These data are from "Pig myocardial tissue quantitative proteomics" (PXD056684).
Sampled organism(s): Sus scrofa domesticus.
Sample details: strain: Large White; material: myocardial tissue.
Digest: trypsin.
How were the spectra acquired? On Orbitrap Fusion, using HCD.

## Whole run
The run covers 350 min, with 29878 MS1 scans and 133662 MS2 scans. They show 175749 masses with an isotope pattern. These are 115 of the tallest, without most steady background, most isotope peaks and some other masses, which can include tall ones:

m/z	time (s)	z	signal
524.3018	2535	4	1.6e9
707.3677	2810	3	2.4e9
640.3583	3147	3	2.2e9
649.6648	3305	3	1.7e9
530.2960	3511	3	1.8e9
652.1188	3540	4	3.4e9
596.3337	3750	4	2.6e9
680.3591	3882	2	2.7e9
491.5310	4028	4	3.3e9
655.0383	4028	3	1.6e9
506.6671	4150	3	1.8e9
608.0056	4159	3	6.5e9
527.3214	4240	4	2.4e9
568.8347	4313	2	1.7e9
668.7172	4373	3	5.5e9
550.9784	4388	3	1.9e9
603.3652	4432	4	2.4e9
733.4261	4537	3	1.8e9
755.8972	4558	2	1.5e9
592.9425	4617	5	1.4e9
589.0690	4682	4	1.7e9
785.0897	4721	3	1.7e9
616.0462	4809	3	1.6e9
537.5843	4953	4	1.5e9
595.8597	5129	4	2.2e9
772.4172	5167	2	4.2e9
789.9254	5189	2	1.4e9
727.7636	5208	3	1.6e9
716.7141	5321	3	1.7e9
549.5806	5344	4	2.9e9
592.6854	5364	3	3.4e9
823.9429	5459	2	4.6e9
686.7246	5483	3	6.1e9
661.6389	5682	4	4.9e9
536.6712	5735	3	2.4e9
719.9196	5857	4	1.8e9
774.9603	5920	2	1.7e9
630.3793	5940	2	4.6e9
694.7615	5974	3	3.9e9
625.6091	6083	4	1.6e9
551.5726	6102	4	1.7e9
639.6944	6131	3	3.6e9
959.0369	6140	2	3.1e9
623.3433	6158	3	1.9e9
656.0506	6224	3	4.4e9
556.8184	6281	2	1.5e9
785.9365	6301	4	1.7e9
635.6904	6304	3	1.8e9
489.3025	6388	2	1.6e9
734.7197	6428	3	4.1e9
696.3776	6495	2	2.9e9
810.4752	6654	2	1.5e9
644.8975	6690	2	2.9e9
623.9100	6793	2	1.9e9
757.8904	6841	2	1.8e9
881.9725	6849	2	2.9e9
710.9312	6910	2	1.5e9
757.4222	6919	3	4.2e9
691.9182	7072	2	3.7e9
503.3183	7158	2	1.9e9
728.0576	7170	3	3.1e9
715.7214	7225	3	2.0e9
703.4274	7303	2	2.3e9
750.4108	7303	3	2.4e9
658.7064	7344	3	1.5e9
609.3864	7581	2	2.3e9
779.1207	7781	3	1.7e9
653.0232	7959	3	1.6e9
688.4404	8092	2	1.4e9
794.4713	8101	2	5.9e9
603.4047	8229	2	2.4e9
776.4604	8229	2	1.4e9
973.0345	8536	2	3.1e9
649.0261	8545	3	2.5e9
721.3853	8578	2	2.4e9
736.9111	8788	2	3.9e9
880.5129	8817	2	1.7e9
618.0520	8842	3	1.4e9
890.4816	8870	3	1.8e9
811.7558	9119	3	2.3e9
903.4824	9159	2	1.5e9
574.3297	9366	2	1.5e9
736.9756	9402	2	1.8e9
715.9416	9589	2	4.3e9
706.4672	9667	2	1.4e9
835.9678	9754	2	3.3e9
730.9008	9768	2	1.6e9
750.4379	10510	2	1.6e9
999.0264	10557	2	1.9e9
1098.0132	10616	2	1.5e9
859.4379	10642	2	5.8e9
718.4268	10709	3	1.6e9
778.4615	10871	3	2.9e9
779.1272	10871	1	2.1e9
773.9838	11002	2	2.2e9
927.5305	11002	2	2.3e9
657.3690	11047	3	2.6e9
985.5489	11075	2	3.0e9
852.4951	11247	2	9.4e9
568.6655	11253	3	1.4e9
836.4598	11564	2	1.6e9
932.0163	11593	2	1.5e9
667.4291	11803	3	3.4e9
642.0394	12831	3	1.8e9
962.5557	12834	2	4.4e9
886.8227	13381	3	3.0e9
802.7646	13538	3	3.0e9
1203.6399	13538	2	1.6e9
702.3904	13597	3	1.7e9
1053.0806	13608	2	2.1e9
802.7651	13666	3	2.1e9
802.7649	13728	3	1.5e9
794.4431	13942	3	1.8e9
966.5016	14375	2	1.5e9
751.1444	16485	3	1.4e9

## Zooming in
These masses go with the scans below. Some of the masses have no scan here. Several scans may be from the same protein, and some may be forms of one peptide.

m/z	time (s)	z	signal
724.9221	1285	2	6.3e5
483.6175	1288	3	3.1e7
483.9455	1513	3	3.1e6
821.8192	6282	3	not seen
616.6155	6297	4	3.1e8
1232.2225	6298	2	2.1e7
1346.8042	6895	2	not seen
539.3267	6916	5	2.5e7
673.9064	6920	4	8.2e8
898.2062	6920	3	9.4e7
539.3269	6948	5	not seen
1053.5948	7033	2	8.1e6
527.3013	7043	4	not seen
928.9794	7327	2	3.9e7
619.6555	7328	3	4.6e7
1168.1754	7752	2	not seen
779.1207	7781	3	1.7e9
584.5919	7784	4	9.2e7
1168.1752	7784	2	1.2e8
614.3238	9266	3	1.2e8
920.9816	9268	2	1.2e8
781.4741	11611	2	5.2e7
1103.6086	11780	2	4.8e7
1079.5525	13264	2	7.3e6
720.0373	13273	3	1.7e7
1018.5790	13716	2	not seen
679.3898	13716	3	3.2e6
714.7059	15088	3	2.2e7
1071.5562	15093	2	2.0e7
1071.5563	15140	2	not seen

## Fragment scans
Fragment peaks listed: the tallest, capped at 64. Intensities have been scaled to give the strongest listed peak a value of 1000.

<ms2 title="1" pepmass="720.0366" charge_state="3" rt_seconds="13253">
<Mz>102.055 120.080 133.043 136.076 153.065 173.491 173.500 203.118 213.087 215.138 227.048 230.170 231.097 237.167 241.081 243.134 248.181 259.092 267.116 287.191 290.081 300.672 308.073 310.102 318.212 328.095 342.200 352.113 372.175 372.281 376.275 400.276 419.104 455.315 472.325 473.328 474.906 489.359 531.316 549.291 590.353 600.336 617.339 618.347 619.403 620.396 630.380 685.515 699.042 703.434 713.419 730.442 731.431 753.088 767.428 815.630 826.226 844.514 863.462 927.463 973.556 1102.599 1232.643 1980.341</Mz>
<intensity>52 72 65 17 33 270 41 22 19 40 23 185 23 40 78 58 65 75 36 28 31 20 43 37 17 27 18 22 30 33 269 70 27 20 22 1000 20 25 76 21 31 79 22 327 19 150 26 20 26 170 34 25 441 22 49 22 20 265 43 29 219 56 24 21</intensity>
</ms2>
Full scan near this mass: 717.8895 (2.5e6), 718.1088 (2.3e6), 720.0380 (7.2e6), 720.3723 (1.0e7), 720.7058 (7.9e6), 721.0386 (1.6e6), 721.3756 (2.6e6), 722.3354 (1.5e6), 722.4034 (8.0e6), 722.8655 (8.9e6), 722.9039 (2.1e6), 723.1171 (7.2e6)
Explained peaks:
y1	376.275
y2	473.328
y2^2	237.167
y3	620.396
y4	767.428
y5	927.463
b1	287.191
b2	400.276
b3	531.316
b4	618.347
b5	731.431
b6	844.514
b7	973.556
b8	1102.599
y2-H2O	455.315
y5-CH4SO	863.462
b4-H2O	600.336
b5-H2O	713.419
a2	372.281
a4	590.353
a5	703.434
internal LE-CO	215.138
internal EE-CO	231.097
internal EE-H2O	241.081
internal LE	243.134
internal EE	259.092
internal EC(+57.02)	290.081
internal C(+57.02)M(+15.99)	308.073
internal LEE	372.175
immonium E	102.055
immonium F	120.080
immonium C(cam)	133.043
tag ion	230.170
Possible peptides:
  (+229.16)-GIMSILEEEC(+57.02)M(+15.99)FPK(+229.16) (confidence 0.99)
From: Myosin-7 (MYH7, P79293)

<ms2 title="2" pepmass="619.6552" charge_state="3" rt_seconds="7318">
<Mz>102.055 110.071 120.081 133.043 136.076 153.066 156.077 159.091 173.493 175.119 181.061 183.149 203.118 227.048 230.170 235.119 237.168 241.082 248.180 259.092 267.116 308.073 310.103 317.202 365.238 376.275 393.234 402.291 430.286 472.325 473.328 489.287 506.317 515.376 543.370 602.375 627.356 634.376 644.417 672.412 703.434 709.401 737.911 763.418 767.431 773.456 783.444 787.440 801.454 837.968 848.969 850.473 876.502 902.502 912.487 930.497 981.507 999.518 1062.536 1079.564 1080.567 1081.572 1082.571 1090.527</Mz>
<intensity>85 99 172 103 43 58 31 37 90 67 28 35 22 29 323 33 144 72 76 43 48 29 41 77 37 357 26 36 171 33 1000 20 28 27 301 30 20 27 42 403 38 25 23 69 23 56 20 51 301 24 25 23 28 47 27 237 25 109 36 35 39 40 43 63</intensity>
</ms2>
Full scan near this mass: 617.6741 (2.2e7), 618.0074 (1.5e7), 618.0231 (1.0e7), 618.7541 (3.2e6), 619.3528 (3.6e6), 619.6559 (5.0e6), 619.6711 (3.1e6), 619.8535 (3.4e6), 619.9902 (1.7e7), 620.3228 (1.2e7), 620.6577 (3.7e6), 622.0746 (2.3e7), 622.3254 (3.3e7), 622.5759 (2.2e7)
Against scan 1, the neutral mass is about 301.14 Da lighter. Shared peaks include scan 1's y1, y2, y2^2 and y4. Moved by the same mass: that scan's b4 to 317.202 (b1 here), b5 to 430.286 (b2 here), b6 to 543.370 (b3 here), b7 to 672.412 (b4 here), b8 to 801.454 (b5 here).
Explained peaks:
y1	376.275
y2	473.328
y2^2	237.168
y4	767.431
b1	317.202
b2	430.286
b3	543.370
b4	672.412
b5	801.454
b6	930.497
b7	1090.527
y4-CH4SO	703.434
b5-H2O	783.444
b6-H2O	912.487
a2	402.291
a3	515.376
a4	644.417
a5	773.456
a6	902.502
a7	1062.536
internal EE-H2O	241.082
internal EE	259.092
internal C(+57.02)M(+15.99)	308.073
immonium E	102.055
immonium F	120.081
immonium C(cam)	133.043
tag ion	230.170
Possible peptides:
  (+229.16)-SILEEEC(+57.02)M(+15.99)FPK(+229.16) (confidence 0.99)
From: Myosin-7 (MYH7, P79293) (or a close relative)

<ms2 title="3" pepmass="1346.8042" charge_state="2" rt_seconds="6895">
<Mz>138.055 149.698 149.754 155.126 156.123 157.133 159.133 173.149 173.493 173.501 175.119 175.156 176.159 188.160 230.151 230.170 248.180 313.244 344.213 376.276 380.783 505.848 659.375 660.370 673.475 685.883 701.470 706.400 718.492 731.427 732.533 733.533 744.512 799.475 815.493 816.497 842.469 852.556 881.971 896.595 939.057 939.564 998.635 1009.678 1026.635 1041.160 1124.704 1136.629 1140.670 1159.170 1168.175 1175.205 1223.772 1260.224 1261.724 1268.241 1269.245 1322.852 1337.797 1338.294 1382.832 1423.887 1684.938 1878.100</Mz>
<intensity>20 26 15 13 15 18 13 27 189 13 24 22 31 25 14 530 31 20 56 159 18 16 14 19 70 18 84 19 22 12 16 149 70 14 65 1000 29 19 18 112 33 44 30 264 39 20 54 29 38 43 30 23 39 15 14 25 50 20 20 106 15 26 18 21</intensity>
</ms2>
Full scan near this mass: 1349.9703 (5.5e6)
Explained peaks:
y1	376.276
y2	733.533
y3	896.595
y4	1009.678
y5	1124.704
y6	1223.772
y7	1322.852
y8	1423.887
y12^2	939.057
y14^2	1175.205
b1	344.213
b2	701.470
b3	816.497
b5	1026.635
b6	1140.670
b8^2	685.883
b11^2	842.469
b14^2	1159.170
b3-NH3	799.475
a2	673.475
a5	998.635
prec-H2O^2	1337.797
prec-NH3^2	1338.294
tag ion	230.170
y12^2 M+1	939.564
Possible peptides:
  (+229.16)-NK(+229.16)DPLNETVVDLYK(+229.16)K(+229.16) (confidence 0.99)
From: Myosin-7 (MYH7, P79293)

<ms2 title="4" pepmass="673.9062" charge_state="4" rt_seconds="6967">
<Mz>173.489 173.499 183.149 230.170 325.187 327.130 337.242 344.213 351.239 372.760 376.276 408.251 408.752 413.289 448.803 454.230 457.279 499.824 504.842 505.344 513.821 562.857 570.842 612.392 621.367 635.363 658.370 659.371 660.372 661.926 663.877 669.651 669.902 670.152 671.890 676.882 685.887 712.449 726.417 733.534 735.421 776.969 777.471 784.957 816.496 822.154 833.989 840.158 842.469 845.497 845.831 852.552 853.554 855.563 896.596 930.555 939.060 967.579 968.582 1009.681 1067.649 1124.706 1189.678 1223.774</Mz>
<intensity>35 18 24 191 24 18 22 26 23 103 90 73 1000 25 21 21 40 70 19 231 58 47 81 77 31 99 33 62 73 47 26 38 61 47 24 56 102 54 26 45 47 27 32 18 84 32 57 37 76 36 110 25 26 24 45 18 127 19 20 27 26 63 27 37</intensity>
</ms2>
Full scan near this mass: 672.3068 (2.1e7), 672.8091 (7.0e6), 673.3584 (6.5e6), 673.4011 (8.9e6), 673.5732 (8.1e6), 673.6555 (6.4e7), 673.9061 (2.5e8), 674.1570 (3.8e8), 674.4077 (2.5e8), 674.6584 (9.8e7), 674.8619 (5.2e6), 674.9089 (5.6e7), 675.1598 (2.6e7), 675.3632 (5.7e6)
Same neutral mass as scan 3, at another charge. Shared peaks include scan 3's b11^2, y1, y2, y3, y4, y5, y6 and y12^2.
Explained peaks:
y1	376.276
y2	733.534
y3	896.596
y3^2	448.803
y4	1009.681
y4^2	505.344
y5	1124.706
y5^2	562.857
y6	1223.774
y6^2	612.392
y7^2	661.926
y8^2	712.449
y9^2	776.969
y10^2	833.989
y12^2	939.060
b1	344.213
b2^2	351.239
b3	816.496
b3^2	408.752
b4^2	457.279
b5^2	513.821
b6^2	570.842
b7^2	635.363
b8^2	685.887
b9^2	735.421
b10^2	784.957
b11^2	842.469
y12-NH3^2	930.555
b8-H2O^2	676.882
b9-H2O^2	726.417
prec-NH3^4	669.651
internal PLN	325.187
internal PLNE	454.230
tag ion	230.170
prec-NH3^4 M+1	669.902
prec-NH3^4 M+2	670.152
y9^2 M+1	777.471
Possible peptides:
  (+229.16)-NK(+229.16)DPLNETVVDLYK(+229.16)K(+229.16) (confidence 0.99)
From: Myosin-7 (MYH7, P79293)

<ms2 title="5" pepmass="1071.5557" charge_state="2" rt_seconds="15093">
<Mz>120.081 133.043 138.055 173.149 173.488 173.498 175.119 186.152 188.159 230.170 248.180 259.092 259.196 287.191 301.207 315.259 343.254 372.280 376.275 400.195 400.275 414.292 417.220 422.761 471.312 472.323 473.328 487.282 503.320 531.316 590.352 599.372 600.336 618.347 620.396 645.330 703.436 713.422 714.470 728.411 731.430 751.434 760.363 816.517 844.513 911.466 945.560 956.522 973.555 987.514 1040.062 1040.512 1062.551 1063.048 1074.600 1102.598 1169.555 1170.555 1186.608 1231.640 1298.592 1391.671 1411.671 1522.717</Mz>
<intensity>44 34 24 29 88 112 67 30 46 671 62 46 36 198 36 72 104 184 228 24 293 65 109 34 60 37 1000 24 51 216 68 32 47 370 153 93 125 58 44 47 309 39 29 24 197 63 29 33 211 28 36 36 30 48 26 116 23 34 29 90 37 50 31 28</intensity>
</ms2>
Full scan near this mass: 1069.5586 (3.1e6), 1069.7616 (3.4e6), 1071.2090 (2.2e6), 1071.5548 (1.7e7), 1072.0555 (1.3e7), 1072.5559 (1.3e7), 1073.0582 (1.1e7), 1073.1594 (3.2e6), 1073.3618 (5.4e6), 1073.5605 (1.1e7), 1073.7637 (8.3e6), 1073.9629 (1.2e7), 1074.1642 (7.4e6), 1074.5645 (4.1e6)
Compared with scan 1, this peptide measures about 15.99 Da lighter. The peaks in common include that scan's b4, b5, b6, b7, b8, y1, y2 and y3. Shifted by that mass: scan 1's y4 to 751.434, y5 to 911.466.
Explained peaks:
y1	376.275
y2	473.328
y3	620.396
y4	751.434
y5	911.466
y6	1040.512
y7	1169.555
y8	1298.592
y9	1411.671
b1	287.191
b2	400.275
b3	531.316
b4	618.347
b5	731.430
b6	844.513
b7	973.555
b8	1102.598
b9	1231.640
b10	1391.671
b11	1522.717
b4-H2O	600.336
b5-H2O	713.422
a1	259.196
a2	372.280
a3	503.320
a4	590.352
a5	703.436
a6	816.517
a7	945.560
a8	1074.600
prec-H2O^2	1062.551
prec-NH3^2	1063.048
internal EE	259.092
immonium F	120.081
immonium C(cam)	133.043
tag ion	230.170
Possible peptides:
  (+229.16)-GIMSILEEEC(+57.02)MFPK(+229.16) (confidence 0.99)
From: Myosin-7 (MYH7, P79293)

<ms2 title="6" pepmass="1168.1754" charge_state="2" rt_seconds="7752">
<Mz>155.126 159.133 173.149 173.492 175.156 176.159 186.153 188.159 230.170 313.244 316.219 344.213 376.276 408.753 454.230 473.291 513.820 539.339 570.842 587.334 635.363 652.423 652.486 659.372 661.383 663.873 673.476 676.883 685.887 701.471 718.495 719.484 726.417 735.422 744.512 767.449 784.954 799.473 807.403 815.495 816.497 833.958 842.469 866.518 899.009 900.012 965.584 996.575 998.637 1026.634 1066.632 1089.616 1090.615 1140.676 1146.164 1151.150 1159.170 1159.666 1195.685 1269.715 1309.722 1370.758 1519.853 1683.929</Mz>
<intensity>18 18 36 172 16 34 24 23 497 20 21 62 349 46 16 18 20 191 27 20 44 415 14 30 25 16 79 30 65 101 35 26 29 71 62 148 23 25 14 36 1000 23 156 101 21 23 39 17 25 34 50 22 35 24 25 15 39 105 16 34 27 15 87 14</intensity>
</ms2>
Relative to scan 3, this peptide measures about 357.26 Da lighter. Shared peaks include that scan's b1, b2, b3, b5, b6, b8^2, b11^2 and y1. Moved by the same mass: scan 3's y3 to 539.339 (y2 here), y4 to 652.423 (y3 here), y5 to 767.449 (y4 here), y6 to 866.518 (y5 here), y7 to 965.584 (y6 here).
Explained peaks:
y1	376.276
y2	539.339
y3	652.423
y4	767.449
y5	866.518
y6	965.584
y7	1066.632
y8	1195.685
y9	1309.722
y11	1519.853
y13^2	996.575
b1	344.213
b2	701.471
b3	816.497
b5	1026.634
b6	1140.676
b7	1269.715
b7^2	635.363
b8	1370.758
b8^2	685.887
b9^2	735.422
b10^2	784.954
b11	1683.929
b11^2	842.469
b12^2	899.009
b3-NH3	799.473
b8-H2O^2	676.883
b9-H2O^2	726.417
b11-NH3^2	833.958
a1	316.219
a2	673.476
a5	998.637
prec-H2O^2	1159.170
prec-NH3^2	1159.666
internal PLNE	454.230
internal K(+229.16)D	473.291
tag ion	230.170
Possible peptides:
  (+229.16)-NK(+229.16)DPLNETVVDLYK(+229.16) (confidence 0.99)
From: Myosin-7 (MYH7, P79293)

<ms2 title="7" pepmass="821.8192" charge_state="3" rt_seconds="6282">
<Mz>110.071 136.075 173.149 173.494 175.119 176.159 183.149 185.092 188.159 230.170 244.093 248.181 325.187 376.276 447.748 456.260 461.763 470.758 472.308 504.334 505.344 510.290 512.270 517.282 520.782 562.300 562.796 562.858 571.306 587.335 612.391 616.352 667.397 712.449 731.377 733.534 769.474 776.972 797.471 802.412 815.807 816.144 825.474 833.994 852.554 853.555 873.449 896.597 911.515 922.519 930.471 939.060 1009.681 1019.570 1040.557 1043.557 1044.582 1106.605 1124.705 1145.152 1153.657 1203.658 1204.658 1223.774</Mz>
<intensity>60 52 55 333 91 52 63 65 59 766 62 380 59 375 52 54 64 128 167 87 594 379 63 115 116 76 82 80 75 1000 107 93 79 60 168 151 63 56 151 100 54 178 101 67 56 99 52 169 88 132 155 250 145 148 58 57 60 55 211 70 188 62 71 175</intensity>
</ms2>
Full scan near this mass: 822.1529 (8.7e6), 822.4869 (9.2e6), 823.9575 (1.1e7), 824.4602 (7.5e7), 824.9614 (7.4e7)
Relative to scan 3, the neutral mass is about 229.16 Da lighter. Recurring here: scan 3's y1, y2, y3, y4, y5, y6 and y12^2. Moved by the same mass, divided by the ion's charge: scan 3's b2 to 472.308, b3 to 587.335, b5 to 797.471, b6 to 911.515, b8^2 to 571.306.
Explained peaks:
y1	376.276
y2	733.534
y3	896.597
y4	1009.681
y4^2	505.344
y5	1124.705
y5^2	562.858
y6	1223.774
y6^2	612.391
y8^2	712.449
y9^2	776.972
y10^2	833.994
y12^2	939.060
b2	472.308
b3	587.335
b5	797.471
b6	911.515
b6^2	456.260
b7	1040.557
b7^2	520.782
b8^2	571.306
b14^2	1044.582
y10-NH3^2	825.474
b6-NH3^2	447.748
b7-NH3^2	512.270
b8-H2O^2	562.300
b8-NH3^2	562.796
a5	769.474
prec-NH3^3	816.144
internal NE	244.093
internal PLN	325.187
immonium Y	136.075
tag ion	230.170
Possible peptides:
  NK(+229.16)DPLNETVVDLYK(+229.16)K(+229.16) (confidence 0.99)
From: Myosin-7 (MYH7, P79293)

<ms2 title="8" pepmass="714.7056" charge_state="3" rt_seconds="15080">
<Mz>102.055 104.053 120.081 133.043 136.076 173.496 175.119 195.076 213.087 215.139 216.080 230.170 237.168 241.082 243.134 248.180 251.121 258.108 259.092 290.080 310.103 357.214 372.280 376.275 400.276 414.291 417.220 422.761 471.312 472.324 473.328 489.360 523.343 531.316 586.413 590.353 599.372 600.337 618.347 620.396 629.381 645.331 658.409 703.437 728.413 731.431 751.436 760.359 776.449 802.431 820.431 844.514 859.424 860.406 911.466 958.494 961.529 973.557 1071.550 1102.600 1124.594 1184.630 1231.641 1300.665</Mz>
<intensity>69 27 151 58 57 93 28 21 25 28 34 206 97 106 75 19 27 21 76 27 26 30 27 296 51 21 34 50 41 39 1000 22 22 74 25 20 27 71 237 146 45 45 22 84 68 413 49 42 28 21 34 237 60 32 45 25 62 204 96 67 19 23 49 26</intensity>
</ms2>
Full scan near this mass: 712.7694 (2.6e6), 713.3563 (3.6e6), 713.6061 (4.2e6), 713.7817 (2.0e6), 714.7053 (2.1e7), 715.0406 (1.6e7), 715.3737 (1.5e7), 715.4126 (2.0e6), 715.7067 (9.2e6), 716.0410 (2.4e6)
Same neutral mass as scan 5, in a different charge state and at about the same time. The peaks in common include scan 5's b7, b8, b9, y1, y2, y3, y4 and y5.
Explained peaks:
y1	376.275
y2	473.328
y2^2	237.168
y3	620.396
y4	751.436
y5	911.466
b2	400.276
b3	531.316
b4	618.347
b5	731.431
b6	844.514
b7	973.557
b8	1102.600
b9	1231.641
b4-H2O	600.337
a2	372.280
a4	590.353
a5	703.437
prec^2	1071.550
internal LE-CO	215.139
internal EE-H2O	241.082
internal LE	243.134
internal EE	259.092
internal EC(+57.02)	290.080
immonium E	102.055
immonium M	104.053
immonium F	120.081
immonium C(cam)	133.043
tag ion	230.170
Possible peptides:
  (+229.16)-GIMSILEEEC(+57.02)MFPK(+229.16) (confidence 0.99)
From: Myosin-7 (MYH7, P79293)

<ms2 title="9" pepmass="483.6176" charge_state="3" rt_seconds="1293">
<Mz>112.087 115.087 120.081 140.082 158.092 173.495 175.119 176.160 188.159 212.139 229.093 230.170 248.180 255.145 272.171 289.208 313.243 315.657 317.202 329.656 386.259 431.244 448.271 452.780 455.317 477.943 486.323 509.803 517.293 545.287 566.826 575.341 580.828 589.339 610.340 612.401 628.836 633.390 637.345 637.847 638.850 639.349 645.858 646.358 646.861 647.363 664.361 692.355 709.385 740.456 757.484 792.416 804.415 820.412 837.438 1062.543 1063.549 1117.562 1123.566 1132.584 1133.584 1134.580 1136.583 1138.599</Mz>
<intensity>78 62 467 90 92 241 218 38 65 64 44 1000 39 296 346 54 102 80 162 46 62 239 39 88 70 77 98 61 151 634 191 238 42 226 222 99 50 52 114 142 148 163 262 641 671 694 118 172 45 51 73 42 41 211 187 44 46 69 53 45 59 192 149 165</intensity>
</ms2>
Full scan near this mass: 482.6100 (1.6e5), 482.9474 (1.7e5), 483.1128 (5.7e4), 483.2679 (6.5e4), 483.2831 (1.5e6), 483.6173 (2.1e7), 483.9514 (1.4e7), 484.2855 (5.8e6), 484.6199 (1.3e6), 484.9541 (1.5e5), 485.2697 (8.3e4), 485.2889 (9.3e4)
Explained peaks:
y1	175.119
y2	272.171
y4	757.484
y5^2	452.780
y6^2	509.803
y7^2	566.826
b1	317.202
b2	431.244
b3	545.287
b4	692.355
b5	820.412
b6^2	589.339
y1-NH3	158.092
y2-NH3	255.145
y3-NH3	612.401
y4-NH3	740.456
b6-NH3^2	580.828
a1	289.208
a3	517.293
a4	664.361
a5	792.416
prec-NH3^3	477.943
internal FQK(+229.16)	633.390
immonium R-NH3	112.087
immonium F	120.081
tag ion	230.170
Possible peptides:
  (+229.16)-SNNFQK(+229.16)PR (confidence 0.99)
From: Myosin-7 (MYH7, P79293)

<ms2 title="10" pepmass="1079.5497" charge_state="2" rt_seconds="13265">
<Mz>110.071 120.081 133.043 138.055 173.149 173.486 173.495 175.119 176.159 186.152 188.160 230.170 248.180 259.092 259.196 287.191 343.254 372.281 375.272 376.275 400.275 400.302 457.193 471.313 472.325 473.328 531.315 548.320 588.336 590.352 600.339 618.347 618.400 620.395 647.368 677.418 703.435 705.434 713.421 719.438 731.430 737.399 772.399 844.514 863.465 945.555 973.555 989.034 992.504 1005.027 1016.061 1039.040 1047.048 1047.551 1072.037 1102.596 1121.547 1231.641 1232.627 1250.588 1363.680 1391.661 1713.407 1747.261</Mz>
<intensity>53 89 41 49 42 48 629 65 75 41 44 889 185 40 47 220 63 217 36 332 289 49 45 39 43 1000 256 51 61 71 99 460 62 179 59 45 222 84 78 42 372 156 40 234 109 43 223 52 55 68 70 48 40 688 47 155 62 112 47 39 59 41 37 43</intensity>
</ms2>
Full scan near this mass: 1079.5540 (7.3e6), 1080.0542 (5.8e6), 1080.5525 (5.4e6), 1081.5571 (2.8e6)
The same neutral mass as scan 1, in a different charge state and at about the same time. Recurring here: scan 1's b4, b5, b6, b7, b8, y1, y2 and y3.
Explained peaks:
y1	376.275
y2	473.328
y3	620.395
b1	287.191
b2	400.275
b3	531.315
b4	618.347
b5	731.430
b6	844.514
b7	973.555
b8	1102.596
b9	1231.641
b10	1391.661
y5-CH4SO	863.465
y6-CH4SO	992.504
y7-CH4SO	1121.547
y8-CH4SO	1250.588
b4-H2O	600.339
b5-H2O	713.421
a1	259.196
a2	372.281
a4	590.352
a5	703.435
a7	945.555
a10	1363.680
prec-CH4SO^2	1047.551
internal EE	259.092
immonium F	120.081
immonium C(cam)	133.043
tag ion	230.170
Possible peptides:
  (+229.16)-GIMSILEEEC(+57.02)M(+15.99)FPK(+229.16) (confidence 0.99)
From: Myosin-7 (MYH7, P79293)

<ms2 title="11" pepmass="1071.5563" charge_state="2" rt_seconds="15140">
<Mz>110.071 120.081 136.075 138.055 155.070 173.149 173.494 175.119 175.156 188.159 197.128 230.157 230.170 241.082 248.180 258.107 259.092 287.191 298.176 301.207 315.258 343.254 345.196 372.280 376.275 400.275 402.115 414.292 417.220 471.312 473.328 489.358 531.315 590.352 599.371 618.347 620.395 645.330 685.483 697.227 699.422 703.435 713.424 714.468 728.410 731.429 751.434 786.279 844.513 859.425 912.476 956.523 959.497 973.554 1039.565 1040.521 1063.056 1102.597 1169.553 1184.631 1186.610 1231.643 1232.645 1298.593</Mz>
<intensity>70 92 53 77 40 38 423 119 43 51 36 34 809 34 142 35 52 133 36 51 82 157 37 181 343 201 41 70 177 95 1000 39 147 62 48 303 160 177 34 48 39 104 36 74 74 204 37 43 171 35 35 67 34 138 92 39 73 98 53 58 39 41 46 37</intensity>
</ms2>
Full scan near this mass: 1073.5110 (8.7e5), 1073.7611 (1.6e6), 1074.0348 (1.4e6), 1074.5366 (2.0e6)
The same precursor as scan 5. Recurring here: that scan's b8, b9, y1, y2, y3, y4, y7 and y8.
Explained peaks:
y1	376.275
y2	473.328
y3	620.395
y4	751.434
y7	1169.553
y8	1298.593
b1	287.191
b2	400.275
b3	531.315
b4	618.347
b5	731.429
b6	844.513
b7	973.554
b8	1102.597
b9	1231.643
b5-H2O	713.424
a2	372.280
a4	590.352
a5	703.435
internal EE-H2O	241.082
internal EE	259.092
immonium F	120.081
tag ion	230.170
b9 M+1	1232.645
Possible peptides:
  (+229.16)-GIMSILEEEC(+57.02)MFPK(+229.16) (confidence 0.99)
From: Myosin-7 (MYH7, P79293)

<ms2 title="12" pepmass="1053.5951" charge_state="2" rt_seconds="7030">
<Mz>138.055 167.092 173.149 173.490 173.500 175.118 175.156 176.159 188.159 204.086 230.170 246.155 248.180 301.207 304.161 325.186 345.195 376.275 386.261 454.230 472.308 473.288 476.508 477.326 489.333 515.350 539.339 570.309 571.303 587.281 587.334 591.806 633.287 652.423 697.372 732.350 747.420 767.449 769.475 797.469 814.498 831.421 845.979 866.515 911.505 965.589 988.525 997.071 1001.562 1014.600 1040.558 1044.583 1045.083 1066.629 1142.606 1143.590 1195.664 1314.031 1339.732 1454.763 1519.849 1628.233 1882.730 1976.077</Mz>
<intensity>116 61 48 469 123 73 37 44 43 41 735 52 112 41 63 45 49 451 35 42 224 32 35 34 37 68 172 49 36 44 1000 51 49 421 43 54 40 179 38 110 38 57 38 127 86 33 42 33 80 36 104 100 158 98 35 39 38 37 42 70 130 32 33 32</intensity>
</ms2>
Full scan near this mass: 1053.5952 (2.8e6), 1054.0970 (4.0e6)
Against scan 6, the neutral mass is about 229.16 Da lighter. Recurring here: that scan's y2, y3, y4, y5, y6, y7, y8 and y11. Shifted by that mass: scan 6's b2 to 472.308, b3 to 587.334, b5 to 797.469, b6 to 911.505, b7 to 1040.558.
Explained peaks:
y1	376.275
y2	539.339
y3	652.423
y4	767.449
y5	866.515
y6	965.589
y7	1066.629
y8	1195.664
y11	1519.849
b2	472.308
b3	587.334
b5	797.469
b6	911.505
b7	1040.558
b8^2	571.303
b10	1339.732
b11	1454.763
b3-NH3	570.309
a5	769.475
prec-H2O^2	1044.583
prec-NH3^2	1045.083
internal PLN	325.186
internal PLNE	454.230
internal K(+229.16)D	473.288
tag ion	230.170
Possible peptides:
  NK(+229.16)DPLNETVVDLYK(+229.16) (confidence 0.99)
From: Myosin-7 (MYH7, P79293)

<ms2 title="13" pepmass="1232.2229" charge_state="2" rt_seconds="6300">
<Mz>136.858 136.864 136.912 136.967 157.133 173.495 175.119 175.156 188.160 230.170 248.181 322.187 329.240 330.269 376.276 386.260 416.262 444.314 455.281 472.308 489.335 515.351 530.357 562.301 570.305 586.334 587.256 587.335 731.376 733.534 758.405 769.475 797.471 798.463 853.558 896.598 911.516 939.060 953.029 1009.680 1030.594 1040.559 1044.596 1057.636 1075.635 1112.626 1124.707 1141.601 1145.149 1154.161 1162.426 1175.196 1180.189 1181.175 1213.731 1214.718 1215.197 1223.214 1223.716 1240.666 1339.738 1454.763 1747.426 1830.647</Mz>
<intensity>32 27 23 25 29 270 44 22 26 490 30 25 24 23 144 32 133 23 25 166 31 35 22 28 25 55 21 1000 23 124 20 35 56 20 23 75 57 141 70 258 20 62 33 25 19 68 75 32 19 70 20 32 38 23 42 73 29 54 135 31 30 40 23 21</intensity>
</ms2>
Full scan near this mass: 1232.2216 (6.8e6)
Same neutral mass as scan 7, at another charge and at about the same time. Shared peaks include scan 7's b7, b14^2, y1, y2, y3, y4, y5 and y12^2.
Explained peaks:
y1	376.276
y2	733.534
y3	896.598
y4	1009.680
y5	1124.707
y12^2	939.060
y14^2	1175.196
b2	472.308
b3	587.335
b5	797.471
b6	911.516
b7	1040.559
b8	1141.601
b9	1240.666
b10	1339.738
b11	1454.763
b14^2	1044.596
b2-NH3	455.281
b3-NH3	570.305
b8-H2O^2	562.301
a2	444.314
a5	769.475
prec-H2O^2	1223.214
prec-NH3^2	1223.716
tag ion	230.170
Possible peptides:
  NK(+229.16)DPLNETVVDLYK(+229.16)K(+229.16) (confidence 0.99)
From: Myosin-7 (MYH7, P79293)

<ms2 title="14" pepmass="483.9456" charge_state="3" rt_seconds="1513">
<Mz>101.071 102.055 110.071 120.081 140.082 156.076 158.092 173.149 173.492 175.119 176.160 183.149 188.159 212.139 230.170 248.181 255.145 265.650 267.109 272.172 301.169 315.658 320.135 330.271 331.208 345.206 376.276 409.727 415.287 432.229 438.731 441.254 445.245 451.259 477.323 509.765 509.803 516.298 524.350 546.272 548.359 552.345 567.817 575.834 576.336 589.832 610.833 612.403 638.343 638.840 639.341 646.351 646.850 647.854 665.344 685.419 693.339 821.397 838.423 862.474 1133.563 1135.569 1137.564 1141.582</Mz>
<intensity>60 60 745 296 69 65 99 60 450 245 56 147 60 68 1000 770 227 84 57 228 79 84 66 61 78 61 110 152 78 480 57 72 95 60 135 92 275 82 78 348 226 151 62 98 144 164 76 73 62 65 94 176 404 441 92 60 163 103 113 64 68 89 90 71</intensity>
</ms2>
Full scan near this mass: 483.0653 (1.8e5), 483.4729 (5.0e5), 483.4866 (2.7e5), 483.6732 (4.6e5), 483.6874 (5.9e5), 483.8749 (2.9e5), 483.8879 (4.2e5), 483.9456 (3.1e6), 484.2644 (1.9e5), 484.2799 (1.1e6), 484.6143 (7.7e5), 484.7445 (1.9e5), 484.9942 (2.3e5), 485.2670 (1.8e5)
Compared with scan 9, this peptide measures about 0.98 Da heavier. The peaks in common include that scan's y1, y2 and y6^2. Shifted by that mass, divided by the ion's charge: that scan's b2 to 432.229, b3 to 546.272, b4 to 693.339, b5 to 821.397, b6^2 to 589.832.
Explained peaks:
y1	175.119
y2	272.172
y6^2	509.803
b2	432.229
b3	546.272
b4	693.339
b5	821.397
b6^2	589.832
y1-NH3	158.092
y2-NH3	255.145
y3-NH3	612.403
a4	665.344
immonium Q	101.071
immonium F	120.081
tag ion	230.170
Possible peptides:
  (+229.16)-SN(+0.98)NFQK(+229.16)PR (confidence 0.98)
From: Myosin-7 (MYH7, P79293)

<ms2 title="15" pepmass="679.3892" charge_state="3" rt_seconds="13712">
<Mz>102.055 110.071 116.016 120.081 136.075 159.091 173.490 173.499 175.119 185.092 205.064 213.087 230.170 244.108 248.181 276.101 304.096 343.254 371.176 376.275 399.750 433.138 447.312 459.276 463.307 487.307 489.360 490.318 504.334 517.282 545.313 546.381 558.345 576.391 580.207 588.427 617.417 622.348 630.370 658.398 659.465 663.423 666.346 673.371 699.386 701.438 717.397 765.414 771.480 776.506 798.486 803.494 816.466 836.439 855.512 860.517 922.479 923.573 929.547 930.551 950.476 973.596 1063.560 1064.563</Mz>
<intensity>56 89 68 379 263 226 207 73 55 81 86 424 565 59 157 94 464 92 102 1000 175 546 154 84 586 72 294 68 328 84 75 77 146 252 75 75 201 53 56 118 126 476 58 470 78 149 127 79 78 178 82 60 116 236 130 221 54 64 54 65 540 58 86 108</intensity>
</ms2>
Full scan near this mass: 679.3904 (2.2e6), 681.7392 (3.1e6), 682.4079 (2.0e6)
Explained peaks:
y1	376.275
y2	504.334
y3	617.417
y4	803.494
y5	860.517
y6	973.596
y6^2	487.307
b3	459.276
b4	558.345
b5	673.371
b6	836.439
b7	950.476
b8	1063.560
a7	922.479
immonium Y	136.075
immonium W	159.091
tag ion	230.170
b8 M+1	1064.563
Possible peptides:
  (+229.16)-AGTVDYNIIGWLQK(+229.16) (confidence 0.99)
From: Myosin-7 (MYH7, P79293)

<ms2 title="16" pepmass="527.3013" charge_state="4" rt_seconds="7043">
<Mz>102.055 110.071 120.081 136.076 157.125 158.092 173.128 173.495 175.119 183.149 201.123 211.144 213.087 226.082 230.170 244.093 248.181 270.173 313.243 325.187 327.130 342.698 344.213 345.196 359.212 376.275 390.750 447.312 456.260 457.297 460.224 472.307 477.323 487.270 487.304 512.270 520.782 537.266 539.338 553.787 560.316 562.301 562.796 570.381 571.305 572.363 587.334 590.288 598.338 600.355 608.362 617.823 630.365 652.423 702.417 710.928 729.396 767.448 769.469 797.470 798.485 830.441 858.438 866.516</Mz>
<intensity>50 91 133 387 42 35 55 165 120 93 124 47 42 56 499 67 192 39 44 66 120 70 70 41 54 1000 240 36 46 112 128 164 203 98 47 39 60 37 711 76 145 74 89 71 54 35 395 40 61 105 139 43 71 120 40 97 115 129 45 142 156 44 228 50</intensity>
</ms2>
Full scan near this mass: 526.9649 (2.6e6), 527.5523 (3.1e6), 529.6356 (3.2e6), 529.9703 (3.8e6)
The same neutral mass as scan 12, at another charge and at about the same time. The peaks in common include that scan's b3, b5, b8^2, y1, y2, y3, y4 and y5.
Explained peaks:
y1	376.275
y2	539.338
y2^2	270.173
y3	652.423
y4	767.448
y5	866.516
y8^2	598.338
b2	472.307
b3	587.334
b4^2	342.698
b5	797.470
b6^2	456.260
b7^2	520.782
b8^2	571.305
b7-NH3^2	512.270
b8-H2O^2	562.301
b8-NH3^2	562.796
internal TV-CO	173.128
internal PL-CO	183.149
internal TV	201.123
internal PL	211.144
internal DP	213.087
internal NE-H2O	226.082
internal NE	244.093
internal PLN	325.187
immonium E	102.055
immonium Y	136.076
tag ion	230.170
Possible peptides:
  NK(+229.16)DPLNETVVDLYK(+229.16) (confidence 0.99)
From: Myosin-7 (MYH7, P79293)

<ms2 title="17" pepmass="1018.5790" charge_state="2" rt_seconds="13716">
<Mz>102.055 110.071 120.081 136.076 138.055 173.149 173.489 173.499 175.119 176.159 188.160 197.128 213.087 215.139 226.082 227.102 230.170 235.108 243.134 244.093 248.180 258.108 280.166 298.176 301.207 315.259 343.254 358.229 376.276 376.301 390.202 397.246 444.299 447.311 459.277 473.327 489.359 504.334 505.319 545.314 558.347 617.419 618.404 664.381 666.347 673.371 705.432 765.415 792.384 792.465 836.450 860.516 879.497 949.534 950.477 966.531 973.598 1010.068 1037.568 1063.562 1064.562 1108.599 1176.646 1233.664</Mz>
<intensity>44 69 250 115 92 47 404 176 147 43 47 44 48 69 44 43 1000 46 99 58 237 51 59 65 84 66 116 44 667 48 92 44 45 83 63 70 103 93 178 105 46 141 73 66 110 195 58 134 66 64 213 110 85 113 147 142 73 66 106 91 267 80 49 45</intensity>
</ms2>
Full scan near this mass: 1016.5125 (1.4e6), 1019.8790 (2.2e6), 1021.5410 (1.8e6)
Same neutral mass as scan 15, in a different charge state and at about the same time. The peaks in common include that scan's b5, b7, b8, y1, y2, y3, y5 and y6.
Explained peaks:
y1	376.276
y2	504.334
y3	617.419
y5	860.516
y6	973.598
b1	301.207
b2	358.229
b3	459.277
b4	558.347
b5	673.371
b7	950.477
b8	1063.562
b9	1176.646
b10	1233.664
prec-NH3^2	1010.068
immonium Y	136.076
tag ion	230.170
Possible peptides:
  (+229.16)-AGTVDYNIIGWLQK(+229.16) (confidence 0.99)
From: Myosin-7 (MYH7, P79293)

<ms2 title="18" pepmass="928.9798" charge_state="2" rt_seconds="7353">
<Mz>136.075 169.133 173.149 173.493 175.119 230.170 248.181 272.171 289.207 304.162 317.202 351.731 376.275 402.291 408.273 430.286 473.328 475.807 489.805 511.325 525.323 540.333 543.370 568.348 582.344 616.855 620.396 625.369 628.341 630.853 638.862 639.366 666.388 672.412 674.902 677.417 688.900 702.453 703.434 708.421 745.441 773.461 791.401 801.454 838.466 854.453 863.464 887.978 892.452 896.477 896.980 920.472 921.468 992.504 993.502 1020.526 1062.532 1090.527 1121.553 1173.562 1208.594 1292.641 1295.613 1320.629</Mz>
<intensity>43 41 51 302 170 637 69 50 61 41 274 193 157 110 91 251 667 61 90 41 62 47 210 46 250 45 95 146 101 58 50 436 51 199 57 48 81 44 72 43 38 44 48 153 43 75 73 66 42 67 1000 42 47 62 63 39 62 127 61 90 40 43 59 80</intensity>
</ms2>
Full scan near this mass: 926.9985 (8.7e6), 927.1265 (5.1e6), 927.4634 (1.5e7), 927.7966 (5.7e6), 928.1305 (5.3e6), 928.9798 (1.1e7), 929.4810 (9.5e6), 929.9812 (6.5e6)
The same neutral mass as scan 2, at another charge. The peaks in common include scan 2's b1, b2, b3, b4, b5, b7, y1 and y2.
Explained peaks:
y1	376.275
y2	473.328
y3	620.396
b1	317.202
b2	430.286
b3	543.370
b4	672.412
b5	801.454
b7	1090.527
y4-CH4SO	703.434
y5-CH4SO	863.464
y6-CH4SO	992.504
y7-CH4SO	1121.553
b8-CH4SO	1173.562
b9-CH4SO	1320.629
a1	289.207
a2	402.291
a5	773.461
a7	1062.532
prec-CH4SO^2	896.980
prec-NH3^2	920.472
tag ion	230.170
y6-CH4SO M+1	993.502
Possible peptides:
  (+229.16)-SILEEEC(+57.02)M(+15.99)FPK(+229.16) (confidence 0.98)
From: Myosin-7 (MYH7, P79293) (or a close relative)

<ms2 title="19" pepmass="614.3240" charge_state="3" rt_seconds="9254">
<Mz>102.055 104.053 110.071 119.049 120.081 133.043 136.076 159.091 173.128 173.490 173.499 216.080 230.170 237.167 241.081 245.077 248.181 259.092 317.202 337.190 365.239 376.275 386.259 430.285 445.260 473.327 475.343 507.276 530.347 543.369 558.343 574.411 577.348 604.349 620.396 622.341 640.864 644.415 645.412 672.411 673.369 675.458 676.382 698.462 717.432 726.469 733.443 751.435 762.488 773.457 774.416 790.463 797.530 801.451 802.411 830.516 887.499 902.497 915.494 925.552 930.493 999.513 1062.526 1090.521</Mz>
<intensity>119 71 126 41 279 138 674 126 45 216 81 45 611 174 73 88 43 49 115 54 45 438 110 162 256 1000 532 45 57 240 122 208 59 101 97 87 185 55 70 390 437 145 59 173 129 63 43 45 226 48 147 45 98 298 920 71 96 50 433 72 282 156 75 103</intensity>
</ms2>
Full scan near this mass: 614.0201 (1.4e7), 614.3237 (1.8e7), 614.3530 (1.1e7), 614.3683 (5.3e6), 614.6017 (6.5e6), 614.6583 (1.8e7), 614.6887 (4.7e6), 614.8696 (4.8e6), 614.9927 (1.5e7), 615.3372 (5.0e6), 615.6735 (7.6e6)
Compared with scan 2, the neutral mass is about 15.99 Da lighter. Shared peaks include that scan's b3, b4, b5, b6, b7, y1, y2 and y2^2. Moved by the same mass: that scan's y4 to 751.435.
Explained peaks:
y1	376.275
y2	473.327
y2^2	237.167
y3	620.396
y4	751.435
b1	317.202
b2	430.285
b3	543.369
b4	672.411
b5	801.451
b6	930.493
b7	1090.521
a4	644.415
a5	773.457
a6	902.497
a7	1062.526
immonium E	102.055
immonium M	104.053
immonium F	120.081
immonium C(cam)	133.043
tag ion	230.170
Possible peptides:
  (+229.16)-SILEEEC(+57.02)MFPK(+229.16) (confidence 0.99)
From: Myosin-7 (MYH7, P79293) (or a close relative)

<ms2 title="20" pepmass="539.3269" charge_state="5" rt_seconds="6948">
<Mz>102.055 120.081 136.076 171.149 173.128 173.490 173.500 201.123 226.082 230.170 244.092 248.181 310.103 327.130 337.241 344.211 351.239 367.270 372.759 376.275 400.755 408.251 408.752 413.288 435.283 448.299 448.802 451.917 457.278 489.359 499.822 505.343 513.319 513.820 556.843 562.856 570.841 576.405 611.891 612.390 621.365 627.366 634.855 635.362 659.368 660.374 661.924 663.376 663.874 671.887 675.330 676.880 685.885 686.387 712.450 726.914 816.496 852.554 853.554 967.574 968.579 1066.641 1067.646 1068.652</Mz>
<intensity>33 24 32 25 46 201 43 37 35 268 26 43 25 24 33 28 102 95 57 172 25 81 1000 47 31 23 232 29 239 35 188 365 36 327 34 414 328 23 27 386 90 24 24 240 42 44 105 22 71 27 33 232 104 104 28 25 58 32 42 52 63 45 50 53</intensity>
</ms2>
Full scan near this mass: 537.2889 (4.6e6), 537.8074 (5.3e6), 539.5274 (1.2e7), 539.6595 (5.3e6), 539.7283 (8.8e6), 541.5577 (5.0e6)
Same neutral mass as scan 4, in a different charge state and at about the same time. Shared peaks include scan 4's b8^2, y1, y3^2, y4^2, y5^2, y6^2, y7^2 and y8^2.
Explained peaks:
y1	376.275
y2^2	367.270
y3^2	448.802
y4^2	505.343
y5^2	562.856
y6^2	612.390
y7^2	661.924
y8^2	712.450
b1	344.211
b2^2	351.239
b3	816.496
b3^2	408.752
b4^2	457.278
b5^2	513.820
b6^2	570.841
b7^2	635.362
b8^2	685.885
b8-H2O^2	676.880
b9-NH3^2	726.914
internal TV-CO	173.128
internal TV	201.123
internal NE-H2O	226.082
internal NE	244.092
immonium E	102.055
immonium Y	136.076
tag ion	230.170
b8^2 M+1	686.387
Possible peptides:
  (+229.16)-NK(+229.16)DPLNETVVDLYK(+229.16)K(+229.16) (confidence 0.99)
From: Myosin-7 (MYH7, P79293)

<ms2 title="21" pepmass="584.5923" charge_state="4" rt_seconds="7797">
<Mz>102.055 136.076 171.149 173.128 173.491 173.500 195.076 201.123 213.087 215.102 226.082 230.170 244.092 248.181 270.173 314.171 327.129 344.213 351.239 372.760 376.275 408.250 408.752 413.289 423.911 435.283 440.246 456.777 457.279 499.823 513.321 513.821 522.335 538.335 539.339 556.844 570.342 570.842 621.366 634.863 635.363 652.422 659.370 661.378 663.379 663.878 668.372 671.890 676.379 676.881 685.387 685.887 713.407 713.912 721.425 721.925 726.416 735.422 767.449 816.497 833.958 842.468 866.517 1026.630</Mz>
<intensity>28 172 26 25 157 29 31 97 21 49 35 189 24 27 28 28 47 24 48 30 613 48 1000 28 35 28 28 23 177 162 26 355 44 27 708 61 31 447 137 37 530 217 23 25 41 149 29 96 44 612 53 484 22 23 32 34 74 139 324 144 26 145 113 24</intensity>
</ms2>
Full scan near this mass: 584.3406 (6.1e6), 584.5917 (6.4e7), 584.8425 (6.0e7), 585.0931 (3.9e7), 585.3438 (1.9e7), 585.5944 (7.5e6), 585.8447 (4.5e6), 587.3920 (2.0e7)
Same neutral mass as scan 6, at another charge. Recurring here: that scan's b8^2, b9^2, b11^2, y1, y2, y3, y4 and y5.
Explained peaks:
y1	376.275
y2	539.339
y2^2	270.173
y3	652.422
y4	767.449
y5	866.517
b1	344.213
b2^2	351.239
b3	816.497
b3^2	408.752
b4^2	457.279
b5	1026.630
b5^2	513.821
b6^2	570.842
b7^2	635.363
b8^2	685.887
b9^2	735.422
b11^2	842.468
b8-H2O^2	676.881
b9-H2O^2	726.416
b11-NH3^2	833.958
internal TV-CO	173.128
internal TV	201.123
internal DP	213.087
internal VD	215.102
internal NE-H2O	226.082
internal NE	244.092
internal VVD	314.171
internal K(+229.16)DP	570.342
immonium E	102.055
immonium Y	136.076
tag ion	230.170
Possible peptides:
  (+229.16)-NK(+229.16)DPLNETVVDLYK(+229.16) (confidence 0.99)
From: Myosin-7 (MYH7, P79293)

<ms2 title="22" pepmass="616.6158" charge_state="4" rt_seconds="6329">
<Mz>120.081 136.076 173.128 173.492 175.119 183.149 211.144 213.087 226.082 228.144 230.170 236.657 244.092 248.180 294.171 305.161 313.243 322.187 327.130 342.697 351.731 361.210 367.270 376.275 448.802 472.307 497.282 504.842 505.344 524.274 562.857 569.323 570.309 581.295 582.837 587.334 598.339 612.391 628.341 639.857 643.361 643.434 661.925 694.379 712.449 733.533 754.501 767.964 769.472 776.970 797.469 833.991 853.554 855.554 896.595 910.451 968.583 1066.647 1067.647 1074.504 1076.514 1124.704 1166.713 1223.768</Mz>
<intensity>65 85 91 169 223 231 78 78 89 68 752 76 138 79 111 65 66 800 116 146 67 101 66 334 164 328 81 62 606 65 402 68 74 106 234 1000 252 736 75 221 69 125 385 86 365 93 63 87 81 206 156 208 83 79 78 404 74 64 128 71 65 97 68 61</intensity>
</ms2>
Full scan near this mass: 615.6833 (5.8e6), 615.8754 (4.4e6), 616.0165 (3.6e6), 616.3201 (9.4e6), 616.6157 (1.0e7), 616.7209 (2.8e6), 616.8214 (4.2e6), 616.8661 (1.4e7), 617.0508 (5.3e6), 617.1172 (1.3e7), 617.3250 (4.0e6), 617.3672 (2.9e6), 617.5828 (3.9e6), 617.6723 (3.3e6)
The same neutral mass as scan 7, at another charge. The peaks in common include scan 7's y4^2, y5, y5^2, y6, y6^2, y8^2, y9^2 and y10^2.
Explained peaks:
y1	376.275
y2	733.533
y2^2	367.270
y3	896.595
y3^2	448.802
y4^2	505.344
y5	1124.704
y5^2	562.857
y6	1223.768
y6^2	612.391
y7^2	661.925
y8^2	712.449
y9^2	776.970
y10^2	833.991
b2	472.307
b2^2	236.657
b3	587.334
b3^2	294.171
b4^2	342.697
b5	797.469
y9-H2O^2	767.964
b2-NH3^2	228.144
b3-H2O	569.323
b3-NH3	570.309
a5	769.472
internal PL-CO	183.149
internal PL	211.144
internal DP	213.087
internal NE-H2O	226.082
internal NE	244.092
immonium Y	136.076
tag ion	230.170
Possible peptides:
  NK(+229.16)DPLNETVVDLYK(+229.16)K(+229.16) (confidence 0.99)
From: Myosin-7 (MYH7, P79293)

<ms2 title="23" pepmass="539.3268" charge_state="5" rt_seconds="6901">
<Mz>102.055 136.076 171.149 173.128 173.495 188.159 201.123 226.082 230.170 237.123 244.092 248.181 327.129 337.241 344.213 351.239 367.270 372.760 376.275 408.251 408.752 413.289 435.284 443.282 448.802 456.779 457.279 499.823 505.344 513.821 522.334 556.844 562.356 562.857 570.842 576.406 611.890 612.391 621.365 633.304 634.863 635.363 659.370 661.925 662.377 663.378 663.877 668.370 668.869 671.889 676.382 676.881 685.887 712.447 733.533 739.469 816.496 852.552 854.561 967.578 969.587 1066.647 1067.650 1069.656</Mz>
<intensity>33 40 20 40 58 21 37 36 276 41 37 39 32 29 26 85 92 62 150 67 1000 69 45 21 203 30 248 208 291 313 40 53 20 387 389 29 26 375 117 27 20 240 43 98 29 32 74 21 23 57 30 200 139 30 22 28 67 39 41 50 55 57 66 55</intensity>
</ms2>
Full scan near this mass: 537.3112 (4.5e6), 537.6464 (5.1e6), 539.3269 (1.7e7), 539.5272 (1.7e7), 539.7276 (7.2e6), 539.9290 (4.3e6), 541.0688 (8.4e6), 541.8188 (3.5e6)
Same precursor as scan 20. Shared peaks include that scan's y1, y2^2, y3^2, y4^2, y5^2, y6^2, y7^2 and y8^2.
Explained peaks:
y1	376.275
y2	733.533
y2^2	367.270
y3^2	448.802
y4^2	505.344
y5^2	562.857
y6^2	612.391
y7^2	661.925
y8^2	712.447
b1	344.213
b2^2	351.239
b3	816.496
b3^2	408.752
b4^2	457.279
b5^2	513.821
b6^2	570.842
b7^2	635.363
b8^2	685.887
b8-H2O^2	676.881
internal TV-CO	173.128
internal TV	201.123
internal NE-H2O	226.082
internal NE	244.092
immonium E	102.055
immonium Y	136.076
tag ion	230.170
Possible peptides:
  (+229.16)-NK(+229.16)DPLNETVVDLYK(+229.16)K(+229.16) (confidence 0.99)
From: Myosin-7 (MYH7, P79293)

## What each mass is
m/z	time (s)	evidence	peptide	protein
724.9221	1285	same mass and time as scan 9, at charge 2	(+229.16)-SNNFQK(+229.16)PR	MYH7
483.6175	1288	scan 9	(+229.16)-SNNFQK(+229.16)PR	MYH7
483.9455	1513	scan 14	(+229.16)-SN(+0.98)NFQK(+229.16)PR	MYH7
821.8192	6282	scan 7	NK(+229.16)DPLNETVVDLYK(+229.16)K(+229.16)	MYH7
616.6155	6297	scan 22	NK(+229.16)DPLNETVVDLYK(+229.16)K(+229.16)	MYH7
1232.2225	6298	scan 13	NK(+229.16)DPLNETVVDLYK(+229.16)K(+229.16)	MYH7
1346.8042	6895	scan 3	(+229.16)-NK(+229.16)DPLNETVVDLYK(+229.16)K(+229.16)	MYH7
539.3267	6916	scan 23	(+229.16)-NK(+229.16)DPLNETVVDLYK(+229.16)K(+229.16)	MYH7
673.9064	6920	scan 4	(+229.16)-NK(+229.16)DPLNETVVDLYK(+229.16)K(+229.16)	MYH7
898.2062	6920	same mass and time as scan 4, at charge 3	(+229.16)-NK(+229.16)DPLNETVVDLYK(+229.16)K(+229.16)	MYH7
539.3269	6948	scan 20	(+229.16)-NK(+229.16)DPLNETVVDLYK(+229.16)K(+229.16)	MYH7
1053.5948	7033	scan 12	NK(+229.16)DPLNETVVDLYK(+229.16)	MYH7
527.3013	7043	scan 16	NK(+229.16)DPLNETVVDLYK(+229.16)	MYH7
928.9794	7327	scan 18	(+229.16)-SILEEEC(+57.02)M(+15.99)FPK(+229.16)	MYH7 (or a close relative)
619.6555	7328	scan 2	(+229.16)-SILEEEC(+57.02)M(+15.99)FPK(+229.16)	MYH7 (or a close relative)
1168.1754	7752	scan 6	(+229.16)-NK(+229.16)DPLNETVVDLYK(+229.16)	MYH7
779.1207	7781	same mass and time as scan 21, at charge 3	(+229.16)-NK(+229.16)DPLNETVVDLYK(+229.16)	MYH7
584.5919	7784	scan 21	(+229.16)-NK(+229.16)DPLNETVVDLYK(+229.16)	MYH7
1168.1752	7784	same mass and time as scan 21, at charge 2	(+229.16)-NK(+229.16)DPLNETVVDLYK(+229.16)	MYH7
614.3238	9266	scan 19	(+229.16)-SILEEEC(+57.02)MFPK(+229.16)	MYH7 (or a close relative)
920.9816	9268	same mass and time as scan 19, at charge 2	(+229.16)-SILEEEC(+57.02)MFPK(+229.16)	MYH7 (or a close relative)
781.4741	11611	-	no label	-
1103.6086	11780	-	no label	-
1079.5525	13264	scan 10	(+229.16)-GIMSILEEEC(+57.02)M(+15.99)FPK(+229.16)	MYH7
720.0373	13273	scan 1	(+229.16)-GIMSILEEEC(+57.02)M(+15.99)FPK(+229.16)	MYH7
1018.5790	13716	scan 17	(+229.16)-AGTVDYNIIGWLQK(+229.16)	MYH7
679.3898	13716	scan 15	(+229.16)-AGTVDYNIIGWLQK(+229.16)	MYH7
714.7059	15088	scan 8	(+229.16)-GIMSILEEEC(+57.02)MFPK(+229.16)	MYH7
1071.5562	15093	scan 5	(+229.16)-GIMSILEEEC(+57.02)MFPK(+229.16)	MYH7
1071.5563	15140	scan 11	(+229.16)-GIMSILEEEC(+57.02)MFPK(+229.16)	MYH7

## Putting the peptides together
- Scans 1, 2, 3, 4, 5, 6, 7, 8, 9, 10, 11, 12, 13, 14, 15, 16, 17, 18, 19, 20, 21, 22 and 23: 6 peptides of Myosin-7 (MYH7, P79293). These scans cover residues 529-542, 560-567 and 583-611 of its 1935 residues. 1 of the peptides could also come from a close relative.